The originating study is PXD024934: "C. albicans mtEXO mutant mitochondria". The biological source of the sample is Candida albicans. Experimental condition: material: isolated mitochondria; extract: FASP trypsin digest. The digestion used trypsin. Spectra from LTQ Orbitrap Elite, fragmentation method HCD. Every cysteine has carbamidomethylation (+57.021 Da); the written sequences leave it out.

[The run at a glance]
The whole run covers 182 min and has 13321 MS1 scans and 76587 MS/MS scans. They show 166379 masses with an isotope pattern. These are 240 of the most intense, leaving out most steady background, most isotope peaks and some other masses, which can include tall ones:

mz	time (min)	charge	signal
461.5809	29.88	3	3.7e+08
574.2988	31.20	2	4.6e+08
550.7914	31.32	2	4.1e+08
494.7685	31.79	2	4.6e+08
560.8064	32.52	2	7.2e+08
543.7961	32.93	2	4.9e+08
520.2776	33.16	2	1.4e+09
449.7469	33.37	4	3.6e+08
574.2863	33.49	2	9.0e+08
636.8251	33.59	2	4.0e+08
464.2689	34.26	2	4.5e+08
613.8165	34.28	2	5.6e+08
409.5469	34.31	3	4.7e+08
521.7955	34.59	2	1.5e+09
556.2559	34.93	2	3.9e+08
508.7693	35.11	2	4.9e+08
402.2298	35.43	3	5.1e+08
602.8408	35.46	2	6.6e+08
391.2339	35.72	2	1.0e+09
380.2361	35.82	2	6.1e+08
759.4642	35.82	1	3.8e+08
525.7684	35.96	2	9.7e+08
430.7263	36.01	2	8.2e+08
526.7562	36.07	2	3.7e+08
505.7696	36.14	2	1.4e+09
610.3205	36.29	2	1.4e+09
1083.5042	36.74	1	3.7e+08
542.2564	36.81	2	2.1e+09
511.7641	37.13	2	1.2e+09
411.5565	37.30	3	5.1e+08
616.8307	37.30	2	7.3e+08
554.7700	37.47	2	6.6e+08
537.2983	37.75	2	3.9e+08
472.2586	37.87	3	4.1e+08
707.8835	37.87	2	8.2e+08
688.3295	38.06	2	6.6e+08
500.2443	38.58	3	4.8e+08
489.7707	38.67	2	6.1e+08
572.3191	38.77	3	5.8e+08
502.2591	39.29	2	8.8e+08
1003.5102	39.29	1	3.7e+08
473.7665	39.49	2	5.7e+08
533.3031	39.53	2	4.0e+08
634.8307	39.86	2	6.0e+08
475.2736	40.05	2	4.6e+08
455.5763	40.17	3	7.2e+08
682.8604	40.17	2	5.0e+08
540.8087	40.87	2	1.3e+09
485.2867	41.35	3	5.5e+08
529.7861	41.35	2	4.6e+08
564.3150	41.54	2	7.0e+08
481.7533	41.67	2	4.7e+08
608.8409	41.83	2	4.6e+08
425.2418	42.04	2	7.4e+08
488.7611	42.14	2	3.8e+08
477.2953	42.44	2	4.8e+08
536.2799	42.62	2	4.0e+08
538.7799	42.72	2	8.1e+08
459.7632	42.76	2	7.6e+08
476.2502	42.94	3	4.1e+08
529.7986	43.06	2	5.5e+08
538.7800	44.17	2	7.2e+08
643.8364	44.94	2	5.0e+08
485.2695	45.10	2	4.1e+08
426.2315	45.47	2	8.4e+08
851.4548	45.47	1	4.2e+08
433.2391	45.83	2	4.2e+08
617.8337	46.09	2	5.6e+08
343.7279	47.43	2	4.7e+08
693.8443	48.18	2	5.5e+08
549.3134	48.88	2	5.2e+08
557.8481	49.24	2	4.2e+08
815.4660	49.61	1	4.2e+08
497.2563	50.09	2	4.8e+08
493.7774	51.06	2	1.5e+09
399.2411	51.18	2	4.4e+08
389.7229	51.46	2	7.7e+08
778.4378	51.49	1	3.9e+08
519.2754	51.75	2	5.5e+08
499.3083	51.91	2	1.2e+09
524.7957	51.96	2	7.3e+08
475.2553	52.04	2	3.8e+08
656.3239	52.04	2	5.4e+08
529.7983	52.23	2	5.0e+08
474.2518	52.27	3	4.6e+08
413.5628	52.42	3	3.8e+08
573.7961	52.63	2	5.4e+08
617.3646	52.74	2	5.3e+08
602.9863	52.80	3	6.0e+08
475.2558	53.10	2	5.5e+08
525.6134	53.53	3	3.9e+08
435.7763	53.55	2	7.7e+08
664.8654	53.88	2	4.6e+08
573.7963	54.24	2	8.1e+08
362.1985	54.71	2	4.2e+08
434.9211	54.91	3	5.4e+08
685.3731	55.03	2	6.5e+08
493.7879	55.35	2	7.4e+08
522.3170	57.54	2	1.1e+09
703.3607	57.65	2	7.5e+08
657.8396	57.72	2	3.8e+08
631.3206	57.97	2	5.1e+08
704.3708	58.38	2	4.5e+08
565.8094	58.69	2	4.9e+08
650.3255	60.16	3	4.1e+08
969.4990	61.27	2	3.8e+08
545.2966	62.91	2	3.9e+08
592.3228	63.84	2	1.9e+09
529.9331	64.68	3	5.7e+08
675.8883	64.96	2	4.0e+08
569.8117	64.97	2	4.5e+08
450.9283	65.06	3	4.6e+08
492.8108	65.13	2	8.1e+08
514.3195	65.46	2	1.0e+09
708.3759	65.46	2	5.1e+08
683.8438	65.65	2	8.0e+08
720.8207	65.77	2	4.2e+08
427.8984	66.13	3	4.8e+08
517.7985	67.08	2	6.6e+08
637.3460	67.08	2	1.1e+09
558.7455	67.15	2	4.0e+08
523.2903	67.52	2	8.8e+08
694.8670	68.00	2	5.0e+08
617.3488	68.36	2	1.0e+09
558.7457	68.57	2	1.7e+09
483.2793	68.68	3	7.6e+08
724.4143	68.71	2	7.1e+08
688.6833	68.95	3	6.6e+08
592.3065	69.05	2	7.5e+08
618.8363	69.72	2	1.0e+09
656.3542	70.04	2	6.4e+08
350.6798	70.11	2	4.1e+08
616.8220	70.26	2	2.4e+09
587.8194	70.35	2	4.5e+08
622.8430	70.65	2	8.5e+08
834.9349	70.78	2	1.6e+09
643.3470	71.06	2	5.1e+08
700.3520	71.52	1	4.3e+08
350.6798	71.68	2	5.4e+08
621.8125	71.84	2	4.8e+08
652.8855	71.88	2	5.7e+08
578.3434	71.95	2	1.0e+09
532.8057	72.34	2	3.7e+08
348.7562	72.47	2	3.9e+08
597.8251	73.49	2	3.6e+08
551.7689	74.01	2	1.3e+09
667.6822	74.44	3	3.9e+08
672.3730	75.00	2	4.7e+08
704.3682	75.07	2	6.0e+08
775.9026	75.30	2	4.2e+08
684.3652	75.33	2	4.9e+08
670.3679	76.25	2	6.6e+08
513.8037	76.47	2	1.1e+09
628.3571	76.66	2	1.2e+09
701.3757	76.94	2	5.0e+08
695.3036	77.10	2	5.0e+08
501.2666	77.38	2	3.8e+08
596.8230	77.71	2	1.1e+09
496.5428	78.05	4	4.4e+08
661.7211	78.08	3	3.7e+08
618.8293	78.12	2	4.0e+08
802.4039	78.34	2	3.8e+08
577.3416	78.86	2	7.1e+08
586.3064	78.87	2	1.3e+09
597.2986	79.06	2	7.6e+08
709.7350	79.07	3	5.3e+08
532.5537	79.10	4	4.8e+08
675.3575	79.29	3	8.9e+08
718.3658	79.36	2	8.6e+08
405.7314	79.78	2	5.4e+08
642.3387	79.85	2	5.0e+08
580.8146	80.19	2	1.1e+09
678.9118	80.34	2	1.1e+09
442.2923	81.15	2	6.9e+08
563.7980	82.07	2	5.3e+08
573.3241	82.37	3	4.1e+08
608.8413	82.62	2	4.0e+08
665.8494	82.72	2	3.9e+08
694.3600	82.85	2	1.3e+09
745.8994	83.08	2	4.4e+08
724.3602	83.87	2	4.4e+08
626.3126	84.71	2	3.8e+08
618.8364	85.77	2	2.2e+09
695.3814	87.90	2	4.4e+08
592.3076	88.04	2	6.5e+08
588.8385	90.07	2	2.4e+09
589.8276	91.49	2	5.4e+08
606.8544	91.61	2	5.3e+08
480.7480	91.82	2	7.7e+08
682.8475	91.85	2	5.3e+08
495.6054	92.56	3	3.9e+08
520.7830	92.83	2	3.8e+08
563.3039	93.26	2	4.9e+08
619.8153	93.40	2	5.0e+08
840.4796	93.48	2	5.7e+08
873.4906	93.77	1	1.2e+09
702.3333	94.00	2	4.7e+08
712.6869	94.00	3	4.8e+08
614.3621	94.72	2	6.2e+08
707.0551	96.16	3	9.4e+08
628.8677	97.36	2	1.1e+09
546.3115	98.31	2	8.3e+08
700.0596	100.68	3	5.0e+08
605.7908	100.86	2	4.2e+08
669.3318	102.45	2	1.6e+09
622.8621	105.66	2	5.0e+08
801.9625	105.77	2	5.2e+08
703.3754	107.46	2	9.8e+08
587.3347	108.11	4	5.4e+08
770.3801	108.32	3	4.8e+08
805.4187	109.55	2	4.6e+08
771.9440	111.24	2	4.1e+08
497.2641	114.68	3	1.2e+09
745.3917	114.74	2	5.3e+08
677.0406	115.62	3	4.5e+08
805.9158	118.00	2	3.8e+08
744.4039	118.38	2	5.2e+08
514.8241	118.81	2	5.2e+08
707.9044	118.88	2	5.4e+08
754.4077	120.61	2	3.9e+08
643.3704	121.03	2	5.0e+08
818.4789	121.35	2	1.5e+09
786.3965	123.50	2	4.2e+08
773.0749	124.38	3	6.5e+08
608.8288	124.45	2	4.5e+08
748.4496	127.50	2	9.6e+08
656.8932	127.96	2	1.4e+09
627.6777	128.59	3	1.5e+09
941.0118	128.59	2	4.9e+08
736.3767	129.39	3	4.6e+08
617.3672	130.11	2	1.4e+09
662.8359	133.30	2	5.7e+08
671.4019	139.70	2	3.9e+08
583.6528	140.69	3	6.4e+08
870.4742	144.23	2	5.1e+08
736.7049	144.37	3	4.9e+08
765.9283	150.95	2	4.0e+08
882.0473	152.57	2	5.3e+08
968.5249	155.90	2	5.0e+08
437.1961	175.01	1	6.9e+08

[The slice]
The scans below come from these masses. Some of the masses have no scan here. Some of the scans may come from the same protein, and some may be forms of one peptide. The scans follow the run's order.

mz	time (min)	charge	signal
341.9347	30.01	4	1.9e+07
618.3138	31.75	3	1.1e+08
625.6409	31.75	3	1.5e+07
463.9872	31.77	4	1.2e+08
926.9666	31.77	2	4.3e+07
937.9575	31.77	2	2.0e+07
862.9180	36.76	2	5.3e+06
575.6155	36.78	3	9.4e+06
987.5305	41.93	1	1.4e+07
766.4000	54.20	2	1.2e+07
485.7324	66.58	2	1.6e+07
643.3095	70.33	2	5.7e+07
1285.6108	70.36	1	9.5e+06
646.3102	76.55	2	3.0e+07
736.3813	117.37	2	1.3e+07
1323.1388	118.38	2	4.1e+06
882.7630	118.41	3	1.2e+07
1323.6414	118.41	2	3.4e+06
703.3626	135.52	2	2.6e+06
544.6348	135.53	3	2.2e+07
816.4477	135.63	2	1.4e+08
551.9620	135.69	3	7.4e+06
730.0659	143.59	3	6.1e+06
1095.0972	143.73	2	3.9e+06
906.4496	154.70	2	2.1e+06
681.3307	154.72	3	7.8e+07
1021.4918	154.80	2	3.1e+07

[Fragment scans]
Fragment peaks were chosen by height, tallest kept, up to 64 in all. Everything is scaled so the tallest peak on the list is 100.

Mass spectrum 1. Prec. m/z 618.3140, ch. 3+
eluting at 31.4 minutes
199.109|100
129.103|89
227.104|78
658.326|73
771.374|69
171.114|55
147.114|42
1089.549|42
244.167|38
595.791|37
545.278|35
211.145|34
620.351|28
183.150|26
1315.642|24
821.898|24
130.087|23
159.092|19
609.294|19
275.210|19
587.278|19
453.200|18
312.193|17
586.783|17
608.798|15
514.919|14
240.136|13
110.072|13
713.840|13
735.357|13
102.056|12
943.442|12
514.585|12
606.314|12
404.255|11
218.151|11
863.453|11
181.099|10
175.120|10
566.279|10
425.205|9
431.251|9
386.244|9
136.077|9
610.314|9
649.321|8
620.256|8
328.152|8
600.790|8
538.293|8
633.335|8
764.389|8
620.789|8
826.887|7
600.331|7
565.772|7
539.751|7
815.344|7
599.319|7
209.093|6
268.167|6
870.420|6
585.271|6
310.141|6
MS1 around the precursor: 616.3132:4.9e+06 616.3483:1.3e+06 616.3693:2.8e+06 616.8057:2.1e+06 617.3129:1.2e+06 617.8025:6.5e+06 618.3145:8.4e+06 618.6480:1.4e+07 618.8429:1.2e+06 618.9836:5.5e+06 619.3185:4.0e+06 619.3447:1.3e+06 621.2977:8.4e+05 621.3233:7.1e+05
Assignments: imm. E at 102.056, y1-H2O at 129.103, y1-NH3 at 130.087, y1 at 147.114, internal-PT-CO at 171.114, internal-PT-H2O at 181.099, a2 at 183.150, internal-PT at 199.109, internal-PE-H2O at 209.093, b2 at 211.145, internal-PE at 227.104, y2 at 275.210, internal-TPE-H2O at 310.141, b3 at 312.193, internal-TPE at 328.152, y3-H2O at 386.244, y3 at 404.255, internal-PTPE at 425.205, internal-PEPE at 453.200, y13+++ at 514.585, y13+++ M+1 at 514.919, b5 at 538.293, y9++ at 545.278, y10-H2O++ at 600.790, y5 at 606.314, y11-H2O++ at 649.321, y11++ at 658.326, y12-H2O++ at 713.840, y6 at 735.357, b7 at 764.389, y13++ at 771.374, y14++ at 821.898, y7 at 863.453, y15++ at 870.420, y9 at 1089.549, y11 at 1315.642
Top candidate: LPTPEPEPEKESDEKK (0.99)
Protein: NADH dehydrogenase [ubiquinone] iron-sulfur protein 3, mitochondrial (ALI1, A0A1D8PJ73)

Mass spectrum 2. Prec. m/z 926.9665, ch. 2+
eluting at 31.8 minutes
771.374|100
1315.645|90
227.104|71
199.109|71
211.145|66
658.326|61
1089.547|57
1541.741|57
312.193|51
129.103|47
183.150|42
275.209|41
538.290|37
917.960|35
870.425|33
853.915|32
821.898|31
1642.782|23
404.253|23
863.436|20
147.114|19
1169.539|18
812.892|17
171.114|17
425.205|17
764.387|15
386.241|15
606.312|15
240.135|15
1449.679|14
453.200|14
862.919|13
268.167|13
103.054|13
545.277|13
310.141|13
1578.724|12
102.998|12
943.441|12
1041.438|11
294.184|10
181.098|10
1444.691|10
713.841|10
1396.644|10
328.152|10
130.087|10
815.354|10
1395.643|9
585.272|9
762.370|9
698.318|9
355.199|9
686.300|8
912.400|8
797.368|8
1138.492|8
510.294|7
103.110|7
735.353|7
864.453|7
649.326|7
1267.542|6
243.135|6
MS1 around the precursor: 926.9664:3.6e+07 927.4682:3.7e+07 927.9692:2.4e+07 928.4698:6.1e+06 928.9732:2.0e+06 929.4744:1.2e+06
Same neutral mass as scan 1, in a different charge state and at about the same time. Recurring here: scan 1's y6, y9, y9++, y11, y11++, y13++, y14++ and y15++.
Assignments: y1-H2O at 129.103, y1-NH3 at 130.087, y1 at 147.114, internal-PT-CO at 171.114, internal-PT-H2O at 181.098, a2 at 183.150, internal-PT at 199.109, b2 at 211.145, internal-PE at 227.104, y2 at 275.209, b3-H2O at 294.184, internal-TPE-H2O at 310.141, b3 at 312.193, internal-TPE at 328.152, internal-PEK at 355.199, y3-H2O at 386.241, y3 at 404.253, internal-PTPE at 425.205, internal-PEPE at 453.200, a5 at 510.294, b5 at 538.290, y9++ at 545.277, y5 at 606.312, y11-H2O++ at 649.326, y11++ at 658.326, internal-PEKESD at 686.300, y12-H2O++ at 713.841, y6 at 735.353, y13-H2O++ at 762.370, b7 at 764.387, y13++ at 771.374, y14-H2O++ at 812.892, y14++ at 821.898, b15++ at 853.915, y15++ at 870.425, prec-H2O++ at 917.960, y9 at 1089.547, y11 at 1315.645, y12 at 1444.691, b13 at 1449.679, y13 at 1541.741, b14 at 1578.724, y14 at 1642.782
Top candidate: LPTPEPEPEKESDEKK (0.99)
Protein: NADH dehydrogenase [ubiquinone] iron-sulfur protein 3, mitochondrial (ALI1, A0A1D8PJ73)

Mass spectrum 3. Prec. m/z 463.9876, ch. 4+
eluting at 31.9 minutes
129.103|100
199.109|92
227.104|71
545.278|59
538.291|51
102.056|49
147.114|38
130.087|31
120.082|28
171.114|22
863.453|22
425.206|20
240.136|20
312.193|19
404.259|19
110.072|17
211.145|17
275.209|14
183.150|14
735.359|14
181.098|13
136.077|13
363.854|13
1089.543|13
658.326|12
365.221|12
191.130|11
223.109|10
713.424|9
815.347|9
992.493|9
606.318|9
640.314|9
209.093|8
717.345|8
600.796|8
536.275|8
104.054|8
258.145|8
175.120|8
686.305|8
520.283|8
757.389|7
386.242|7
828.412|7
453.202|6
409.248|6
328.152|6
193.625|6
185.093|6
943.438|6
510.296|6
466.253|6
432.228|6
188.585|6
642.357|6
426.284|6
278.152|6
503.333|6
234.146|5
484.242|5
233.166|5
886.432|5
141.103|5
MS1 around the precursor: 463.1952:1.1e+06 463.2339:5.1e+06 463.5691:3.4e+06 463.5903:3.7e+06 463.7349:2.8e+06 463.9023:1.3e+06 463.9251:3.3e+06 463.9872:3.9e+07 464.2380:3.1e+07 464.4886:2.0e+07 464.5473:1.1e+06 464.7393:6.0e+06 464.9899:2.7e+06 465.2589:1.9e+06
The same neutral mass as scan 1, at another charge. Recurring here: scan 1's y1, y2, y5, y6, y7, y9, y9++ and y11++.
Assignments: imm. E at 102.056, y1-H2O at 129.103, y1-NH3 at 130.087, y1 at 147.114, a2 at 183.150, y3-H2O++ at 193.625, b2 at 211.145, y2 at 275.209, b3 at 312.193, internal-TPE at 328.152, y9+++ at 363.854, y3-H2O at 386.242, b4 at 409.248, internal-PTPE at 425.206, y7++ at 432.228, internal-PEPE at 453.202, internal-EPEK at 484.242, a5 at 510.296, b5-H2O at 520.283, y9-H2O++ at 536.275, b5 at 538.291, y9++ at 545.278, y10-H2O++ at 600.796, y5 at 606.318, y11++ at 658.326, internal-PEKESD at 686.305, y6-H2O at 717.345, y6 at 735.359, y7 at 863.453, y8 at 992.493, y9 at 1089.543
Top candidate: LPTPEPEPEKESDEKK (0.99)
Protein: NADH dehydrogenase [ubiquinone] iron-sulfur protein 3, mitochondrial (ALI1, A0A1D8PJ73)

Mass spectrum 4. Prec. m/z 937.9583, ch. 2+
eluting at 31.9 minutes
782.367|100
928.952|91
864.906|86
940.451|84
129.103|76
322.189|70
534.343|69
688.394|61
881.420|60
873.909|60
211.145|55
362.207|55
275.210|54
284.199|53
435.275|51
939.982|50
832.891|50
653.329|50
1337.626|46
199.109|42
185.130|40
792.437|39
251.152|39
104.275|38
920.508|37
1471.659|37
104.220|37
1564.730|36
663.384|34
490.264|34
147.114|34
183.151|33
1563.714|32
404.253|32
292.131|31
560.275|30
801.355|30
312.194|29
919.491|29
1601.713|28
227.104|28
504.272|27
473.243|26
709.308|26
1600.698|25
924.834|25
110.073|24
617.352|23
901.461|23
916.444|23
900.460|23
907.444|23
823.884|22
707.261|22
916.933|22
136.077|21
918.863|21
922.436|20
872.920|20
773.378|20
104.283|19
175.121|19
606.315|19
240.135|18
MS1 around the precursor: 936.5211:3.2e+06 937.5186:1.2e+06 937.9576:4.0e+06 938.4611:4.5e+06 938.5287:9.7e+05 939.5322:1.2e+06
Relative to scan 3, the neutral mass is about 21.98 Da heavier. Shared peaks include that scan's b2, b3, y1, y2 and y5.
Assignments: y1-H2O at 129.103, y1 at 147.114, a2 at 183.151, b2 at 211.145, y2 at 275.210, a3 at 284.199, b3 at 312.194, y3 at 404.253, y5 at 606.315, y13++ at 782.367, y14-H2O++ at 823.884, y14++ at 832.891, b15++ at 864.906, y15++ at 881.420, prec-H2O++ at 928.952, y11 at 1337.626, b13 at 1471.659, y13 at 1563.714, y13 M+1 at 1564.730, b14 at 1600.698, b14 M+1 at 1601.713
Top candidate: LPTPEPEPEKESDEKK, carrying a sodium ion in place of a proton (+21.982 Da) at an undetermined site (0.90)
Protein: NADH dehydrogenase [ubiquinone] iron-sulfur protein 3, mitochondrial (ALI1, A0A1D8PJ73)

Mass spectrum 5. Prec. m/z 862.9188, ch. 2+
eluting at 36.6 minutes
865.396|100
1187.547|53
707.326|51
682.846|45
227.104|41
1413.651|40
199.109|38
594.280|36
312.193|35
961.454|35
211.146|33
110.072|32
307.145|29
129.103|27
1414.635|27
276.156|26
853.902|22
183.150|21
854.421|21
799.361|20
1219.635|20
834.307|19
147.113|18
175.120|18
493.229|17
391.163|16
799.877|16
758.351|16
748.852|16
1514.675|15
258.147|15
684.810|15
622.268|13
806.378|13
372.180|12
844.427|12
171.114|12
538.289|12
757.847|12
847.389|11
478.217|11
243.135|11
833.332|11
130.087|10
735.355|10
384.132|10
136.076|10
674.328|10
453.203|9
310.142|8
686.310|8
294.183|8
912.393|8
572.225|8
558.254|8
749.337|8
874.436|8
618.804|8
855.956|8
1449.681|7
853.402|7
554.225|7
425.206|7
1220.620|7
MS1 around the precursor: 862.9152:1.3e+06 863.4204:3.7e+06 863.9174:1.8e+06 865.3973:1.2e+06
Relative to scan 2, this peptide measures about 128.10 Da lighter. Shared peaks include scan 2's b2, b3, b5, b13 and y1. Moved by the same mass, divided by the ion's charge: that scan's y3 to 276.156 (y2 here), y5 to 478.217 (y4 here), y9 to 961.454 (y8 here), y11 to 1187.547 (y10 here), y11++ to 594.280 (y10++ here).
Assignments: y1-H2O at 129.103, y1-NH3 at 130.087, y1 at 147.113, internal-PT-CO at 171.114, a2 at 183.150, internal-PT at 199.109, b2 at 211.146, internal-PE at 227.104, y2-H2O at 258.147, y2 at 276.156, b3-H2O at 294.183, b3 at 312.193, internal-PTPE at 425.206, internal-PEPE at 453.203, y4 at 478.217, b5 at 538.289, y10++ at 594.280, y12++ at 707.326, y6 at 735.355, y13-H2O++ at 748.852, y13-NH3++ at 749.337, y13++ at 757.847, y13++ M+1 at 758.351, y14++ at 806.378, y8 at 961.454, y10 at 1187.547, y12 at 1413.651, b13 at 1449.681
Top candidate: LPTPEPEPEKESDEK (0.99)
Protein: NADH dehydrogenase [ubiquinone] iron-sulfur protein 3, mitochondrial (ALI1, A0A1D8PJ73)

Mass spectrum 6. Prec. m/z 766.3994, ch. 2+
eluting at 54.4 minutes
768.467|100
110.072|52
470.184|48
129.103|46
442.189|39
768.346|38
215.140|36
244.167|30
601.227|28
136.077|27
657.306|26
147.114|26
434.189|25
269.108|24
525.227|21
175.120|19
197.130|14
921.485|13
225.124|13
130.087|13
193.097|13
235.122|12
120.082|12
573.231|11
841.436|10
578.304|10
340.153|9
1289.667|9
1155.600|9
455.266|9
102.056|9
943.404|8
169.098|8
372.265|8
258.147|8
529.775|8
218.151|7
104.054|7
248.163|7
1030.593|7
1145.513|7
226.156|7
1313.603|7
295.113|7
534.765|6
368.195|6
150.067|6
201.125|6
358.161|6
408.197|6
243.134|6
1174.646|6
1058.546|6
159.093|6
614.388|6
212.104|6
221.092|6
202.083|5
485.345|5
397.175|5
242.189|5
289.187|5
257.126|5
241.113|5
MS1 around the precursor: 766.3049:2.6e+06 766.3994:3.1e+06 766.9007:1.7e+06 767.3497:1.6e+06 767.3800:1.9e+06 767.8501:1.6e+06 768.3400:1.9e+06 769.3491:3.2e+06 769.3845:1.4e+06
Assignments: a1 at 102.056, y1-H2O at 129.103, y1-NH3 at 130.087, y1 at 147.114, a2 at 215.140, b2-H2O at 225.124, y2-H2O at 226.156, b2 at 243.134, y2 at 244.167, b3-H2O at 340.153, b3 at 358.161, y3 at 372.265, b4-H2O at 397.175, y4 at 485.345, y5 at 614.388, y9 at 1030.593, y11 at 1174.646, y12 at 1289.667
Top candidate: ELDGSSTDIELKPK (0.99)
Protein: Peroxisome assembly protein 22 (PEX22, Q59KM6)

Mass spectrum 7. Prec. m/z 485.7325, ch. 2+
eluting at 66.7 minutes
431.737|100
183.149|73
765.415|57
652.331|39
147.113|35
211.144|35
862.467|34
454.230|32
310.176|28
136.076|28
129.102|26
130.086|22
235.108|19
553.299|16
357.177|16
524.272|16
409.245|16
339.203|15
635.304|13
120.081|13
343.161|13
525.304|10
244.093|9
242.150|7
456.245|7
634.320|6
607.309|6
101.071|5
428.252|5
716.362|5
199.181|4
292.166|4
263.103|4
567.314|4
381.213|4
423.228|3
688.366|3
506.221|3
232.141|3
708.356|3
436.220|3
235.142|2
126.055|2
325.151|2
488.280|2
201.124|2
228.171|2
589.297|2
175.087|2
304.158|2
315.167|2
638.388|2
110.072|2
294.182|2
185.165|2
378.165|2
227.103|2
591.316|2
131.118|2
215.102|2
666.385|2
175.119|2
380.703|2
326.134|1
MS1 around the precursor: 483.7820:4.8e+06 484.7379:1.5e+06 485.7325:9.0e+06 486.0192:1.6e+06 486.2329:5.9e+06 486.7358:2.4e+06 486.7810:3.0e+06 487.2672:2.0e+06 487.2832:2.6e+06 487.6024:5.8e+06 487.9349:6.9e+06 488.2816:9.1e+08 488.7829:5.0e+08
Assignments: imm. F at 120.081, y1-H2O at 129.102, y1-NH3 at 130.086, y1 at 147.113, a2 at 235.108, b2 at 263.103, y2 at 294.182, y5++ at 304.158, y3 at 381.213, y5-H2O at 589.297, y5 at 607.309, y6 at 708.356
Top candidate: DFTPESFK (0.90)
Protein: NADH dehydrogenase [ubiquinone] iron-sulfur protein 3, mitochondrial (ALI1, A0A1D8PJ73)

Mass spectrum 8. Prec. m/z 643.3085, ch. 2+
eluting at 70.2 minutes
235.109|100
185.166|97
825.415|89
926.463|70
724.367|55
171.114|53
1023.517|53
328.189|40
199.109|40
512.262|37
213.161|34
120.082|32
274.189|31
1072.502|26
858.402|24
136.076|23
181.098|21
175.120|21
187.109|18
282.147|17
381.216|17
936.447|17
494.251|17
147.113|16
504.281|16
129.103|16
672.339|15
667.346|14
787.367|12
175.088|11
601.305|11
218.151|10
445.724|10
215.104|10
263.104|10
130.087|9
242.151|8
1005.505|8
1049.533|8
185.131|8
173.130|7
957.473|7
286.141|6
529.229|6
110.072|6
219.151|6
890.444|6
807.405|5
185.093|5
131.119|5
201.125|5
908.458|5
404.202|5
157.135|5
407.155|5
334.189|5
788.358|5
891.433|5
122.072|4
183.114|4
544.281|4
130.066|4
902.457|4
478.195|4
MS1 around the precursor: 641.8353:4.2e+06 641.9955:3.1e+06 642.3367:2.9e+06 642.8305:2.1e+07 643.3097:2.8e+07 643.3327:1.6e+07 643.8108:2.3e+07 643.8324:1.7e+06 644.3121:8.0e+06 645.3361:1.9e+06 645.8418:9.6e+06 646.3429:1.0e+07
Assignments: imm. F at 120.082, imm. Y at 136.076, internal-PT-CO at 171.114, y1 at 175.120, internal-PT-H2O at 181.098, internal-PT at 199.109, a2 at 235.109, b2 at 263.104, y2 at 274.189, y7-H2O++ at 404.202, y4 at 504.281, y9++ at 512.262, y5 at 667.346, y6 at 724.367, y7-H2O at 807.405, y7 at 825.415, y8-H2O at 908.458, y8 at 926.463, y9-H2O at 1005.505, y9 at 1023.517
Top candidate: DFPTTGYTEVR (0.99)
Protein: NADH dehydrogenase [ubiquinone] iron-sulfur protein 3, mitochondrial (ALI1, A0A1D8PJ73)

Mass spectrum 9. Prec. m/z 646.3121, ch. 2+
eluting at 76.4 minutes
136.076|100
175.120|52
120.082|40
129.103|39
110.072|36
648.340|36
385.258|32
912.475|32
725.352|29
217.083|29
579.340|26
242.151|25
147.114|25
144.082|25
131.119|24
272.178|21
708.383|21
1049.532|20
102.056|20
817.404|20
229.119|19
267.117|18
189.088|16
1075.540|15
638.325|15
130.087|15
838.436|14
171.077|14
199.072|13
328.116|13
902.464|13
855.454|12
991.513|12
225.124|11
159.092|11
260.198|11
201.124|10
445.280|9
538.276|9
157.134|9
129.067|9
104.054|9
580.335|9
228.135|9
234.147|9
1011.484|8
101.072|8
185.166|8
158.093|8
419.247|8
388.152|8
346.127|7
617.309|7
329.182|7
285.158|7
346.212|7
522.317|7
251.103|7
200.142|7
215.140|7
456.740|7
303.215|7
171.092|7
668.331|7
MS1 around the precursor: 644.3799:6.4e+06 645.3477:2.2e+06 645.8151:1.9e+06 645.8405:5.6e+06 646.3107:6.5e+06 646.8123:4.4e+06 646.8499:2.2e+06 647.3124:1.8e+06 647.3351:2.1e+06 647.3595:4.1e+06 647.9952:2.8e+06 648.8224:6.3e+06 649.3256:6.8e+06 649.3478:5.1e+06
Assignments: imm. E at 102.056, imm. H at 110.072, imm. F at 120.082, imm. Y at 136.076, y1-NH3 at 158.093, y1 at 175.120, a2 at 189.088, b2-H2O at 199.072, b2 at 217.083, y3 at 385.258, y8++ at 456.740, y4 at 522.317, y9++ at 538.276, y5 at 579.340, y6 at 708.383, y7 at 855.454, y8 at 912.475, y9 at 1075.540
Top candidate: TDYGFEGHPLR (0.99)
Protein: NADH dehydrogenase [ubiquinone] iron-sulfur protein 3, mitochondrial (ALI1, A0A1D8PJ73)

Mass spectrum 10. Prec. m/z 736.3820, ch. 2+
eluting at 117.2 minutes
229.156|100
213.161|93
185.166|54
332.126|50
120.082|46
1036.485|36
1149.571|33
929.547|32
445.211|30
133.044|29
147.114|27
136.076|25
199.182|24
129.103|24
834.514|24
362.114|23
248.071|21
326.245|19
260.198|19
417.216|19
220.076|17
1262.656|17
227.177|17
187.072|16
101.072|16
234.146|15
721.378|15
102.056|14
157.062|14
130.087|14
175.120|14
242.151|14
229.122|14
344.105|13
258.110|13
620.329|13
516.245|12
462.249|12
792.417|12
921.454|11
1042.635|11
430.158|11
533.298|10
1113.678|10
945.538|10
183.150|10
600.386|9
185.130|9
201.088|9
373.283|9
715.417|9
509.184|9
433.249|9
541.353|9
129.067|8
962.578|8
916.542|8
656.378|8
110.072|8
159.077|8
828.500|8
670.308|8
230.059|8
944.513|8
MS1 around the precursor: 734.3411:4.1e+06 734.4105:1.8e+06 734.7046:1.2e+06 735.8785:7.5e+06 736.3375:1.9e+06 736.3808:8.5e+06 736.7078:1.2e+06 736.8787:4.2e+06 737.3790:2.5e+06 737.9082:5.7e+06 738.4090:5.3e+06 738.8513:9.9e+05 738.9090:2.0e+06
Assignments: imm. Q at 101.072, imm. F at 120.082, y1-H2O at 129.103, y1-NH3 at 130.087, a1 at 133.044, imm. Y at 136.076, y1 at 147.114, a2 at 220.076, b2-H2O at 230.059, b2 at 248.071, y2 at 260.198, b3-H2O at 344.105, b3 at 362.114, y3 at 373.283, b4 at 509.184, y7 at 834.514, y8-NH3 at 945.538, y8 at 962.578
Top candidate: CSNFQGYLQILK picked at isotope +1 (0.99)
Protein: Peroxisome assembly protein 22 (PEX22, Q59KM6)

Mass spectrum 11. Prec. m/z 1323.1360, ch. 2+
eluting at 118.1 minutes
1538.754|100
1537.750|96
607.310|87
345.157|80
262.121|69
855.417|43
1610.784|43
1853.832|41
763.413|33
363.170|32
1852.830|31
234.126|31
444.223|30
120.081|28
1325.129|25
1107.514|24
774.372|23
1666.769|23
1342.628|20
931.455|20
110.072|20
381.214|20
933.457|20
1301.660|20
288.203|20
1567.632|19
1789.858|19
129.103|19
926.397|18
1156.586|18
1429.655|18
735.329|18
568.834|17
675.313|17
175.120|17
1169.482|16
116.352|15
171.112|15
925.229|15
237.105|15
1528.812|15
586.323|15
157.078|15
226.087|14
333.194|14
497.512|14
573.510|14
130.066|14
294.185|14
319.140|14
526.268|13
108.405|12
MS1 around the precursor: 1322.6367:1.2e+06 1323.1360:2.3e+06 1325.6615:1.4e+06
Assignments: imm. F at 120.081, y1-H2O at 129.103, a2 at 234.126, b2 at 262.121, y2 at 294.185, b3-H2O at 345.157, b3 at 363.170, y3 at 381.214, b4-H2O at 444.223, y5 at 607.310, b7-H2O at 675.313, b8-H2O at 774.372, y7 at 855.417, b10 at 1107.514, b13-H2O at 1342.628, y14 at 1537.750, y14 M+1 at 1538.754, y15 at 1666.769, b17 at 1789.858
Top candidate: NFTVGSSVWEPVGEGKDFTPESFK picked at isotope +1 (0.90)
Protein: NADH dehydrogenase [ubiquinone] iron-sulfur protein 3, mitochondrial (ALI1, A0A1D8PJ73)

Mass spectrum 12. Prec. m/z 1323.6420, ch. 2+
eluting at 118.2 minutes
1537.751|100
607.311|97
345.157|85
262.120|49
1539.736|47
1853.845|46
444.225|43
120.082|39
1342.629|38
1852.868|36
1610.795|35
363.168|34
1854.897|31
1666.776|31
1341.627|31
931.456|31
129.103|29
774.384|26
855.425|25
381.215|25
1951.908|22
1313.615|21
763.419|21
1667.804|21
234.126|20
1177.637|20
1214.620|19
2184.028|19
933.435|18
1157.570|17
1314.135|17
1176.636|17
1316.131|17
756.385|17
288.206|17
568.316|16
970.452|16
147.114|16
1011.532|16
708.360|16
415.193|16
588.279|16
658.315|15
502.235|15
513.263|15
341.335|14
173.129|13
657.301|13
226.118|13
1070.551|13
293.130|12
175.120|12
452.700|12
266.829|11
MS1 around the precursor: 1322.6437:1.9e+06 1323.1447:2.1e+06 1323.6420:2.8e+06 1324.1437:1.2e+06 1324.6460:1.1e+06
Assignments: imm. F at 120.082, y1-H2O at 129.103, y1 at 147.114, a2 at 234.126, b2 at 262.120, b3-H2O at 345.157, b3 at 363.168, y3 at 381.215, b4-H2O at 444.225, b5-NH3 at 502.235, b6-H2O at 588.279, y5 at 607.311, y6 at 708.360, b8-H2O at 774.384, y7 at 855.425, y8 at 970.452, prec-H2O++ at 1313.615, prec-NH3++ at 1314.135, y12 at 1341.627, b13-H2O at 1342.629, y14 at 1537.751, y15 at 1666.776, y16 at 1852.868, y17 at 1951.908
Top candidate: NFTVGSSVWEPVGEGKDFTPESFK picked at isotope +2 (0.99)
Protein: NADH dehydrogenase [ubiquinone] iron-sulfur protein 3, mitochondrial (ALI1, A0A1D8PJ73)

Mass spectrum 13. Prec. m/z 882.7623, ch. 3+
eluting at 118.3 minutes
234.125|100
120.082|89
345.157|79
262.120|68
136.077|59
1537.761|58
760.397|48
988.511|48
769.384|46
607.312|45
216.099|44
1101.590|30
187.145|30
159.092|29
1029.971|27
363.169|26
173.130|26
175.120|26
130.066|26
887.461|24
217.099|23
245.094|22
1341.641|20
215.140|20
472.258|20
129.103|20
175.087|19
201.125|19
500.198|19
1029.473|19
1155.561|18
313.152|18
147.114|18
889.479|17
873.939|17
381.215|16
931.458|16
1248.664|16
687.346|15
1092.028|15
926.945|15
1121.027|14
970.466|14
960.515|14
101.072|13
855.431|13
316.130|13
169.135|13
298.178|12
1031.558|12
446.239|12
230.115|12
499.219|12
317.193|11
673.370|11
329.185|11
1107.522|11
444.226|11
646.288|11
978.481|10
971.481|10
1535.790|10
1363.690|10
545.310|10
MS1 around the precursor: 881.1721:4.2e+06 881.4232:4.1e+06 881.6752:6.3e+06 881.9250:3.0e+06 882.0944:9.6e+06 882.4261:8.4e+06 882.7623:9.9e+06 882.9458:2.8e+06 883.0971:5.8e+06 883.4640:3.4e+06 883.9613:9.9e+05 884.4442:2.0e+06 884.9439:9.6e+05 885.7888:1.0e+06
Assignments: imm. F at 120.082, y1-H2O at 129.103, y1 at 147.114, imm. W at 159.092, internal-TV-CO at 173.130, internal-TV at 201.125, a2 at 234.125, b2-NH3 at 245.094, b2 at 262.120, internal-WE at 316.130, b3-H2O at 345.157, b3 at 363.169, y3 at 381.215, b4-H2O at 444.226, y5 at 607.312, y14++ at 769.384, y7 at 855.431, y16++ at 926.945, y8 at 970.466, b9 at 978.481, y20++ at 1092.028, b10 at 1107.522, y12 at 1341.641, y14 at 1537.761
Top candidate: NFTVGSSVWEPVGEGKDFTPESFK picked at isotope +2 (0.99)
Protein: NADH dehydrogenase [ubiquinone] iron-sulfur protein 3, mitochondrial (ALI1, A0A1D8PJ73)

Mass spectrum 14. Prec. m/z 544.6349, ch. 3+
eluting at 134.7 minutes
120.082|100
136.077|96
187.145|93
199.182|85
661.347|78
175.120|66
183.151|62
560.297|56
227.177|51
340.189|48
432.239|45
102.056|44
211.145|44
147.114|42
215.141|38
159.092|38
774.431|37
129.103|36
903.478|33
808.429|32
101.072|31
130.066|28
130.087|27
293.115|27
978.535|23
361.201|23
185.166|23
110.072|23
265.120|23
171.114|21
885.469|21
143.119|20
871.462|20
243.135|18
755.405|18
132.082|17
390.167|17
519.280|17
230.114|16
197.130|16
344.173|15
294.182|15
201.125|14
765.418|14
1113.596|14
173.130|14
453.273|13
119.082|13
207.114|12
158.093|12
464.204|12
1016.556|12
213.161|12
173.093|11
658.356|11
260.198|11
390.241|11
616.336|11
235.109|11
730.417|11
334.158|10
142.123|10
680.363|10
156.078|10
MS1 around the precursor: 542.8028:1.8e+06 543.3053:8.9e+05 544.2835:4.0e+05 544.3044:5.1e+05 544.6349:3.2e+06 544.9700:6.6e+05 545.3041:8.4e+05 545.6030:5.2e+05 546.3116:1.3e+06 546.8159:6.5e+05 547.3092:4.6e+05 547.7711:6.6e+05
Assignments: imm. Q at 101.072, imm. E at 102.056, imm. Y at 136.077, y1-NH3 at 158.093, imm. W at 159.092, y1 at 175.120, a2 at 199.182, b2 at 227.177, internal-EPL at 340.189, y2-NH3 at 344.173, y2 at 361.201, internal-YEP at 390.167, b3 at 390.241, y3 at 432.239, internal-PLEL at 453.273, b4 at 519.280, y4 at 560.297, b5 at 616.336, y5 at 661.347, y6 at 774.431, y7-H2O at 885.469, y7 at 903.478, y8 at 1016.556
Top candidate: IIYEPLELTQAWR (0.99)
Protein: NADH dehydrogenase [ubiquinone] iron-sulfur protein 3, mitochondrial (ALI1, A0A1D8PJ73)

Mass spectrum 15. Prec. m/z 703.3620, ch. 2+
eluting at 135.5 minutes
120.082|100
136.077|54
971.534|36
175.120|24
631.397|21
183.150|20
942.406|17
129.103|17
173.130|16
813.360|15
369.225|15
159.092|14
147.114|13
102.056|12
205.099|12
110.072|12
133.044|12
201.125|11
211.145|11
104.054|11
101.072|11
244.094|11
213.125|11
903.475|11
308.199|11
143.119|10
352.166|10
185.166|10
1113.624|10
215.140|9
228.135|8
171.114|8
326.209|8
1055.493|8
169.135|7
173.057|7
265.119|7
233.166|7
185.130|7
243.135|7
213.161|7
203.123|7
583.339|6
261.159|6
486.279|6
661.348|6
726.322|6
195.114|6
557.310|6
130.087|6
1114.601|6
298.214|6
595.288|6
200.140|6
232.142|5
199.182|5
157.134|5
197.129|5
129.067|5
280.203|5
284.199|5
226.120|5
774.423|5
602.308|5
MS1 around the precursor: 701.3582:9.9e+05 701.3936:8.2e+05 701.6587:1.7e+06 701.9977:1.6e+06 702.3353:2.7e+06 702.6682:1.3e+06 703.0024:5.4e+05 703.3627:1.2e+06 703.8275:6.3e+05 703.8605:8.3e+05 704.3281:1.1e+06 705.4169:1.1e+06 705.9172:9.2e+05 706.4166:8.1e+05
Compared with scan 14, the neutral mass is about 226.17 Da lighter. The two peak together, so the shorter may have broken off the longer in the ion source. Recurring here: scan 14's y1, y5 and y7.
Assignments: imm. Q at 101.072, imm. E at 102.056, imm. Y at 136.077, imm. W at 159.092, y1 at 175.120, a2 at 265.119, y9++ at 557.310, y5 at 661.348, y7 at 903.475
Top candidate: YEPLELTQAWR (0.85)
Protein: NADH dehydrogenase [ubiquinone] iron-sulfur protein 3, mitochondrial (ALI1, A0A1D8PJ73)

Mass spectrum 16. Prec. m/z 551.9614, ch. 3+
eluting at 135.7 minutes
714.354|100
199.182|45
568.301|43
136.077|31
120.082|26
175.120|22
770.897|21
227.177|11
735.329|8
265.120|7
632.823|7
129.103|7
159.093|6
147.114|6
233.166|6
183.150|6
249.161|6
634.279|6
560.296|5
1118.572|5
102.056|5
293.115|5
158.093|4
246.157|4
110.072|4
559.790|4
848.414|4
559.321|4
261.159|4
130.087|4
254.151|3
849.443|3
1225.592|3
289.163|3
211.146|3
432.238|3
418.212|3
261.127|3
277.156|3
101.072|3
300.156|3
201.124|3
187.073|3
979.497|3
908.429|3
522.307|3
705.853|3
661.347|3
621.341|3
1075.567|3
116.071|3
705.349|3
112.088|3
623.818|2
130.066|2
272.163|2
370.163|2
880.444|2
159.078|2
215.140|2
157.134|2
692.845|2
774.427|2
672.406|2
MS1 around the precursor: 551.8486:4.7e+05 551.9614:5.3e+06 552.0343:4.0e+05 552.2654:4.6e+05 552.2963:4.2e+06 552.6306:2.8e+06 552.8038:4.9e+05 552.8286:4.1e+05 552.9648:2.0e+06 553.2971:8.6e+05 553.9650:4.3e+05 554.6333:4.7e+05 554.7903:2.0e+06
Compared with scan 14, this peptide measures about 21.98 Da heavier. The peaks in common include scan 14's b2, y1, y3, y4, y5 and y6.
Assignments: imm. Q at 101.072, imm. E at 102.056, imm. R-NH3 at 112.088, imm. Y at 136.077, y1-NH3 at 158.093, imm. W at 159.093, y1 at 175.120, internal-PL-CO at 183.150, a2 at 199.182, internal-PL at 211.146, internal-LT at 215.140, b2 at 227.177, internal-IY-CO at 249.161, internal-LE(na) at 265.120, internal-IY at 277.156, internal-YE at 293.115, y3 at 432.238, y9-NH3++ at 559.790, y4 at 560.296, y9++ at 568.301, y10-H2O++ at 623.818, y10++ at 632.823, y5 at 661.347, y11-H2O++ at 705.349, y11-H2O++ M+1 at 705.853, y11++ at 714.354, y12++ at 770.897, y6 at 774.427, b7 at 880.444, y7-NH3 at 908.429, y9-NH3 at 1118.572
Top candidate: IIYEPLELTQAWR with a sodium ion in place of a proton (+21.982 Da); the site is not settled (0.90)
Protein: NADH dehydrogenase [ubiquinone] iron-sulfur protein 3, mitochondrial (ALI1, A0A1D8PJ73)

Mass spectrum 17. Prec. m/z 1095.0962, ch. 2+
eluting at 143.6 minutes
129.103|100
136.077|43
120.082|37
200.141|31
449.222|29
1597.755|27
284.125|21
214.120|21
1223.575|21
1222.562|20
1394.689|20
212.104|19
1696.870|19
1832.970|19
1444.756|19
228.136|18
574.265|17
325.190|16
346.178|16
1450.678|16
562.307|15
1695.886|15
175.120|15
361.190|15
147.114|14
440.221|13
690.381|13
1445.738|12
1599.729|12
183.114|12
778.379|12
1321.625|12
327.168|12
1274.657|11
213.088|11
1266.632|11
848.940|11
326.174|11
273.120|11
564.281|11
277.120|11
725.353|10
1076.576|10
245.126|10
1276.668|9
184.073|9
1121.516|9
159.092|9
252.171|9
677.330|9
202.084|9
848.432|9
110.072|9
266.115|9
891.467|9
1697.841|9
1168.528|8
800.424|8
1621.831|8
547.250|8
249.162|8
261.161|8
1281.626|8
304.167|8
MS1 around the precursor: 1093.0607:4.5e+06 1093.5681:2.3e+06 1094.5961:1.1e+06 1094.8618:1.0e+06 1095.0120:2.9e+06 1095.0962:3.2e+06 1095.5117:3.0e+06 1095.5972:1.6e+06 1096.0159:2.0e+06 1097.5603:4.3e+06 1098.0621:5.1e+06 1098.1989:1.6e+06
Assignments: imm. F at 120.082, y1-H2O at 129.103, y1 at 147.114, a2 at 200.141, b2 at 228.136, y10 at 1168.528, y11 at 1281.626, y12 at 1394.689, y16 at 1832.970
Top candidate: NLKPDLLLLCSDDLGINFK picked at isotope +1 (0.75)
Protein: Peroxisome assembly protein 22 (PEX22, Q59KM6), if the peptide is right

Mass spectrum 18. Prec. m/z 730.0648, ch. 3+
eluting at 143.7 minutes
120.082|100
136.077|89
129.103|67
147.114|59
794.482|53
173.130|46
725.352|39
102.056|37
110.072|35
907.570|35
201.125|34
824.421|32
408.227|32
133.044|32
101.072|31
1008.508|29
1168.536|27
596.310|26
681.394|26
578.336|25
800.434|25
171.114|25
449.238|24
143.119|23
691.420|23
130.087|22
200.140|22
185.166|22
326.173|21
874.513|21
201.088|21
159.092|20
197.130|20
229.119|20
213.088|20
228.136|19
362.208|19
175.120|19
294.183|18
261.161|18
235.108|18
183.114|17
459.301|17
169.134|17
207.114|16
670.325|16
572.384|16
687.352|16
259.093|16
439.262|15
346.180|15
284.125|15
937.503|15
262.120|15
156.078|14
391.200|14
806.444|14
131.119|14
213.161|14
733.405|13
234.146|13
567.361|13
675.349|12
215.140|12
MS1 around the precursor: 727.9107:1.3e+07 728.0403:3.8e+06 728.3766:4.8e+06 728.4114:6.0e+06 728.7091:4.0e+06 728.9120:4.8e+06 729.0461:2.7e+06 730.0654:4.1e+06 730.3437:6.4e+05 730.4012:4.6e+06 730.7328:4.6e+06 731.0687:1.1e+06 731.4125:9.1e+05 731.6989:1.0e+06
Assignments: imm. F at 120.082, y1-H2O at 129.103, y1-NH3 at 130.087, imm. C(cam) at 133.044, y1 at 147.114, a2 at 200.140, b2 at 228.136, y4++ at 261.161, y2 at 294.183, internal-PDL at 326.173, y3-NH3 at 391.200, y3 at 408.227, y5 at 578.336, b6 at 681.394, y6 at 691.420, b7 at 794.482, y7 at 806.444, b8 at 907.570, y9 at 1008.508, y10 at 1168.536
Top candidate: NLKPDLLLLCSDDLGINFK (0.99)
Protein: Peroxisome assembly protein 22 (PEX22, Q59KM6)

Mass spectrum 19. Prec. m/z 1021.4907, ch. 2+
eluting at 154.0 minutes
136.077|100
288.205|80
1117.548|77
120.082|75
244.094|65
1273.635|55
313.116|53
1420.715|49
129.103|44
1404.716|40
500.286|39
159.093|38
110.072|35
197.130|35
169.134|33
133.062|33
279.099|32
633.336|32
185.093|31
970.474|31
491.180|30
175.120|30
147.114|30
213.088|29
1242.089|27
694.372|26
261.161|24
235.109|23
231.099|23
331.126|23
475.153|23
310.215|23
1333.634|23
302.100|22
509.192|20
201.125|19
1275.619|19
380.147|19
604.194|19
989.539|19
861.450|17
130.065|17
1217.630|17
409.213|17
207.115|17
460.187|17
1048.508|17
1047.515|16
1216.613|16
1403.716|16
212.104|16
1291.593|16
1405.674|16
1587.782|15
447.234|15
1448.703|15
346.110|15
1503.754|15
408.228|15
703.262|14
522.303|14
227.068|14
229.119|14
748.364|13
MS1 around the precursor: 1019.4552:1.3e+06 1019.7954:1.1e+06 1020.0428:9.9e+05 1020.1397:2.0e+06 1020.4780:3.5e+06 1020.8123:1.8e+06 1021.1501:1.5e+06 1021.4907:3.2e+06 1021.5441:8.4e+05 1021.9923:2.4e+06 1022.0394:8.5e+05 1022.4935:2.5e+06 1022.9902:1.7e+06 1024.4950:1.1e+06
Assignments: imm. H at 110.072, imm. F at 120.082, imm. Y at 136.077, y1 at 175.120, b2-H2O at 213.088, b2 at 231.099, y2 at 288.205, internal-TYD at 380.147, b4-H2O at 491.180, y4 at 500.286, b4 at 509.192, y6 at 694.372, y8 at 970.474, y9 at 1117.548, y10 at 1216.613, y11 at 1273.635, y12 at 1420.715
Top candidate: ETYDLFGVFFEGHPDLR (0.99)
Protein: NADH dehydrogenase [ubiquinone] iron-sulfur protein 3, mitochondrial (ALI1, A0A1D8PJ73)

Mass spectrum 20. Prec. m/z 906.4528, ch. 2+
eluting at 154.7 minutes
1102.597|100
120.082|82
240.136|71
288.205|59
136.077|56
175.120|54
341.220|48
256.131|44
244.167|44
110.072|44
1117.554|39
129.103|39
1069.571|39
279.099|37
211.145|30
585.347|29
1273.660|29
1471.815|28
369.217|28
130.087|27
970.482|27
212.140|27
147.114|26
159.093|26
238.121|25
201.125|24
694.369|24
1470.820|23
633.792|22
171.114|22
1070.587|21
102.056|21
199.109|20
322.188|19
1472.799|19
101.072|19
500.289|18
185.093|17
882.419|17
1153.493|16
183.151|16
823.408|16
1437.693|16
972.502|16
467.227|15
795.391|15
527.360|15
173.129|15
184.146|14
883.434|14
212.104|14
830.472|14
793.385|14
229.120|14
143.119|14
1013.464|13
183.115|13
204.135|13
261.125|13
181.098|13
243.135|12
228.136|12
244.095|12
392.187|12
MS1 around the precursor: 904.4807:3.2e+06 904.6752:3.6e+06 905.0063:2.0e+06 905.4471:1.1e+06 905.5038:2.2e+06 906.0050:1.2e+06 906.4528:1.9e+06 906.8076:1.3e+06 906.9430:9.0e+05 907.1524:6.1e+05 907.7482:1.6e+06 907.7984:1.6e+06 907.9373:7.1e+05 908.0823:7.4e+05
Relative to scan 19, the neutral mass is about 230.08 Da lighter. The peaks in common include scan 19's y1, y2, y4, y6, y8, y9 and y11.
Assignments: imm. E at 102.056, imm. H at 110.072, imm. F at 120.082, imm. Y at 136.077, y1 at 175.120, b2 at 279.099, y2 at 288.205, b3 at 392.187, y4 at 500.289, y6 at 694.369, y7 at 823.408, y8 at 970.482, y9 at 1117.554, y11 at 1273.660
Top candidate: YDLFGVFFEGHPDLR (0.90)
Protein: NADH dehydrogenase [ubiquinone] iron-sulfur protein 3, mitochondrial (ALI1, A0A1D8PJ73)

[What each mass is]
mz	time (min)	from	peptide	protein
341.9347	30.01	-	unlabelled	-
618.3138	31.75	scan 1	LPTPEPEPEKESDEKK	ALI1
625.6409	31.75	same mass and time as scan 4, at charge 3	LPTPEPEPEKESDEKK and a sodium ion in place of a proton (+21.982 Da), position not fixed by the fragments	ALI1
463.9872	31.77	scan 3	LPTPEPEPEKESDEKK	ALI1
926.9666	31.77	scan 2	LPTPEPEPEKESDEKK	ALI1
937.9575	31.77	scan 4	LPTPEPEPEKESDEKK with a sodium ion in place of a proton (+21.982 Da) (unlocalised)	ALI1
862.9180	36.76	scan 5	LPTPEPEPEKESDEK	ALI1
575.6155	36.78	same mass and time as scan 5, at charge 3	LPTPEPEPEKESDEK	ALI1
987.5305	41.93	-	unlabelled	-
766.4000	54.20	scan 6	ELDGSSTDIELKPK	PEX22
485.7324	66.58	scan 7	DFTPESFK	ALI1
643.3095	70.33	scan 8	DFPTTGYTEVR	ALI1
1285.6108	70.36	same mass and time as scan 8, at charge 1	DFPTTGYTEVR	ALI1
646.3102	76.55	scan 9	TDYGFEGHPLR	ALI1
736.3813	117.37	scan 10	CSNFQGYLQILK picked at isotope +1	PEX22
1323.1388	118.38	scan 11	NFTVGSSVWEPVGEGKDFTPESFK picked at isotope +1	ALI1
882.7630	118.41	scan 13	NFTVGSSVWEPVGEGKDFTPESFK picked at isotope +2	ALI1
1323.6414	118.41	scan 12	NFTVGSSVWEPVGEGKDFTPESFK picked at isotope +2	ALI1
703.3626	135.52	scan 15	YEPLELTQAWR	ALI1
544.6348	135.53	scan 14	IIYEPLELTQAWR	ALI1
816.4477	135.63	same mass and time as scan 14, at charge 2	IIYEPLELTQAWR	ALI1
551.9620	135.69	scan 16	IIYEPLELTQAWR + a sodium ion in place of a proton (+21.982 Da) (site open)	ALI1
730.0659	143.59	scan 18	NLKPDLLLLCSDDLGINFK	PEX22
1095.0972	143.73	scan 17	NLKPDLLLLCSDDLGINFK picked at isotope +1 (uncertain)	PEX22, if the peptide is right
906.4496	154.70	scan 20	YDLFGVFFEGHPDLR	ALI1
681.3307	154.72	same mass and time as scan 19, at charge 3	ETYDLFGVFFEGHPDLR	ALI1
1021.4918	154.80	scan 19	ETYDLFGVFFEGHPDLR	ALI1

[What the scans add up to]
- Scans 1, 2, 3, 4, 5, 7, 8, 9, 11, 12, 13, 14, 15, 16, 19 and 20: 10 peptides of NADH dehydrogenase [ubiquinone] iron-sulfur protein 3, mitochondrial (ALI1, A0A1D8PJ73). These scans cover residues 177-193, 197-207, 209-219 and 227-279 of its 279 residues.
- Scans 6, 10 and 18: 3 peptides of Peroxisome assembly protein 22 (PEX22, Q59KM6). These scans cover residues 49-62 and 145-175 of its 207 residues. Scan 17 may belong here too.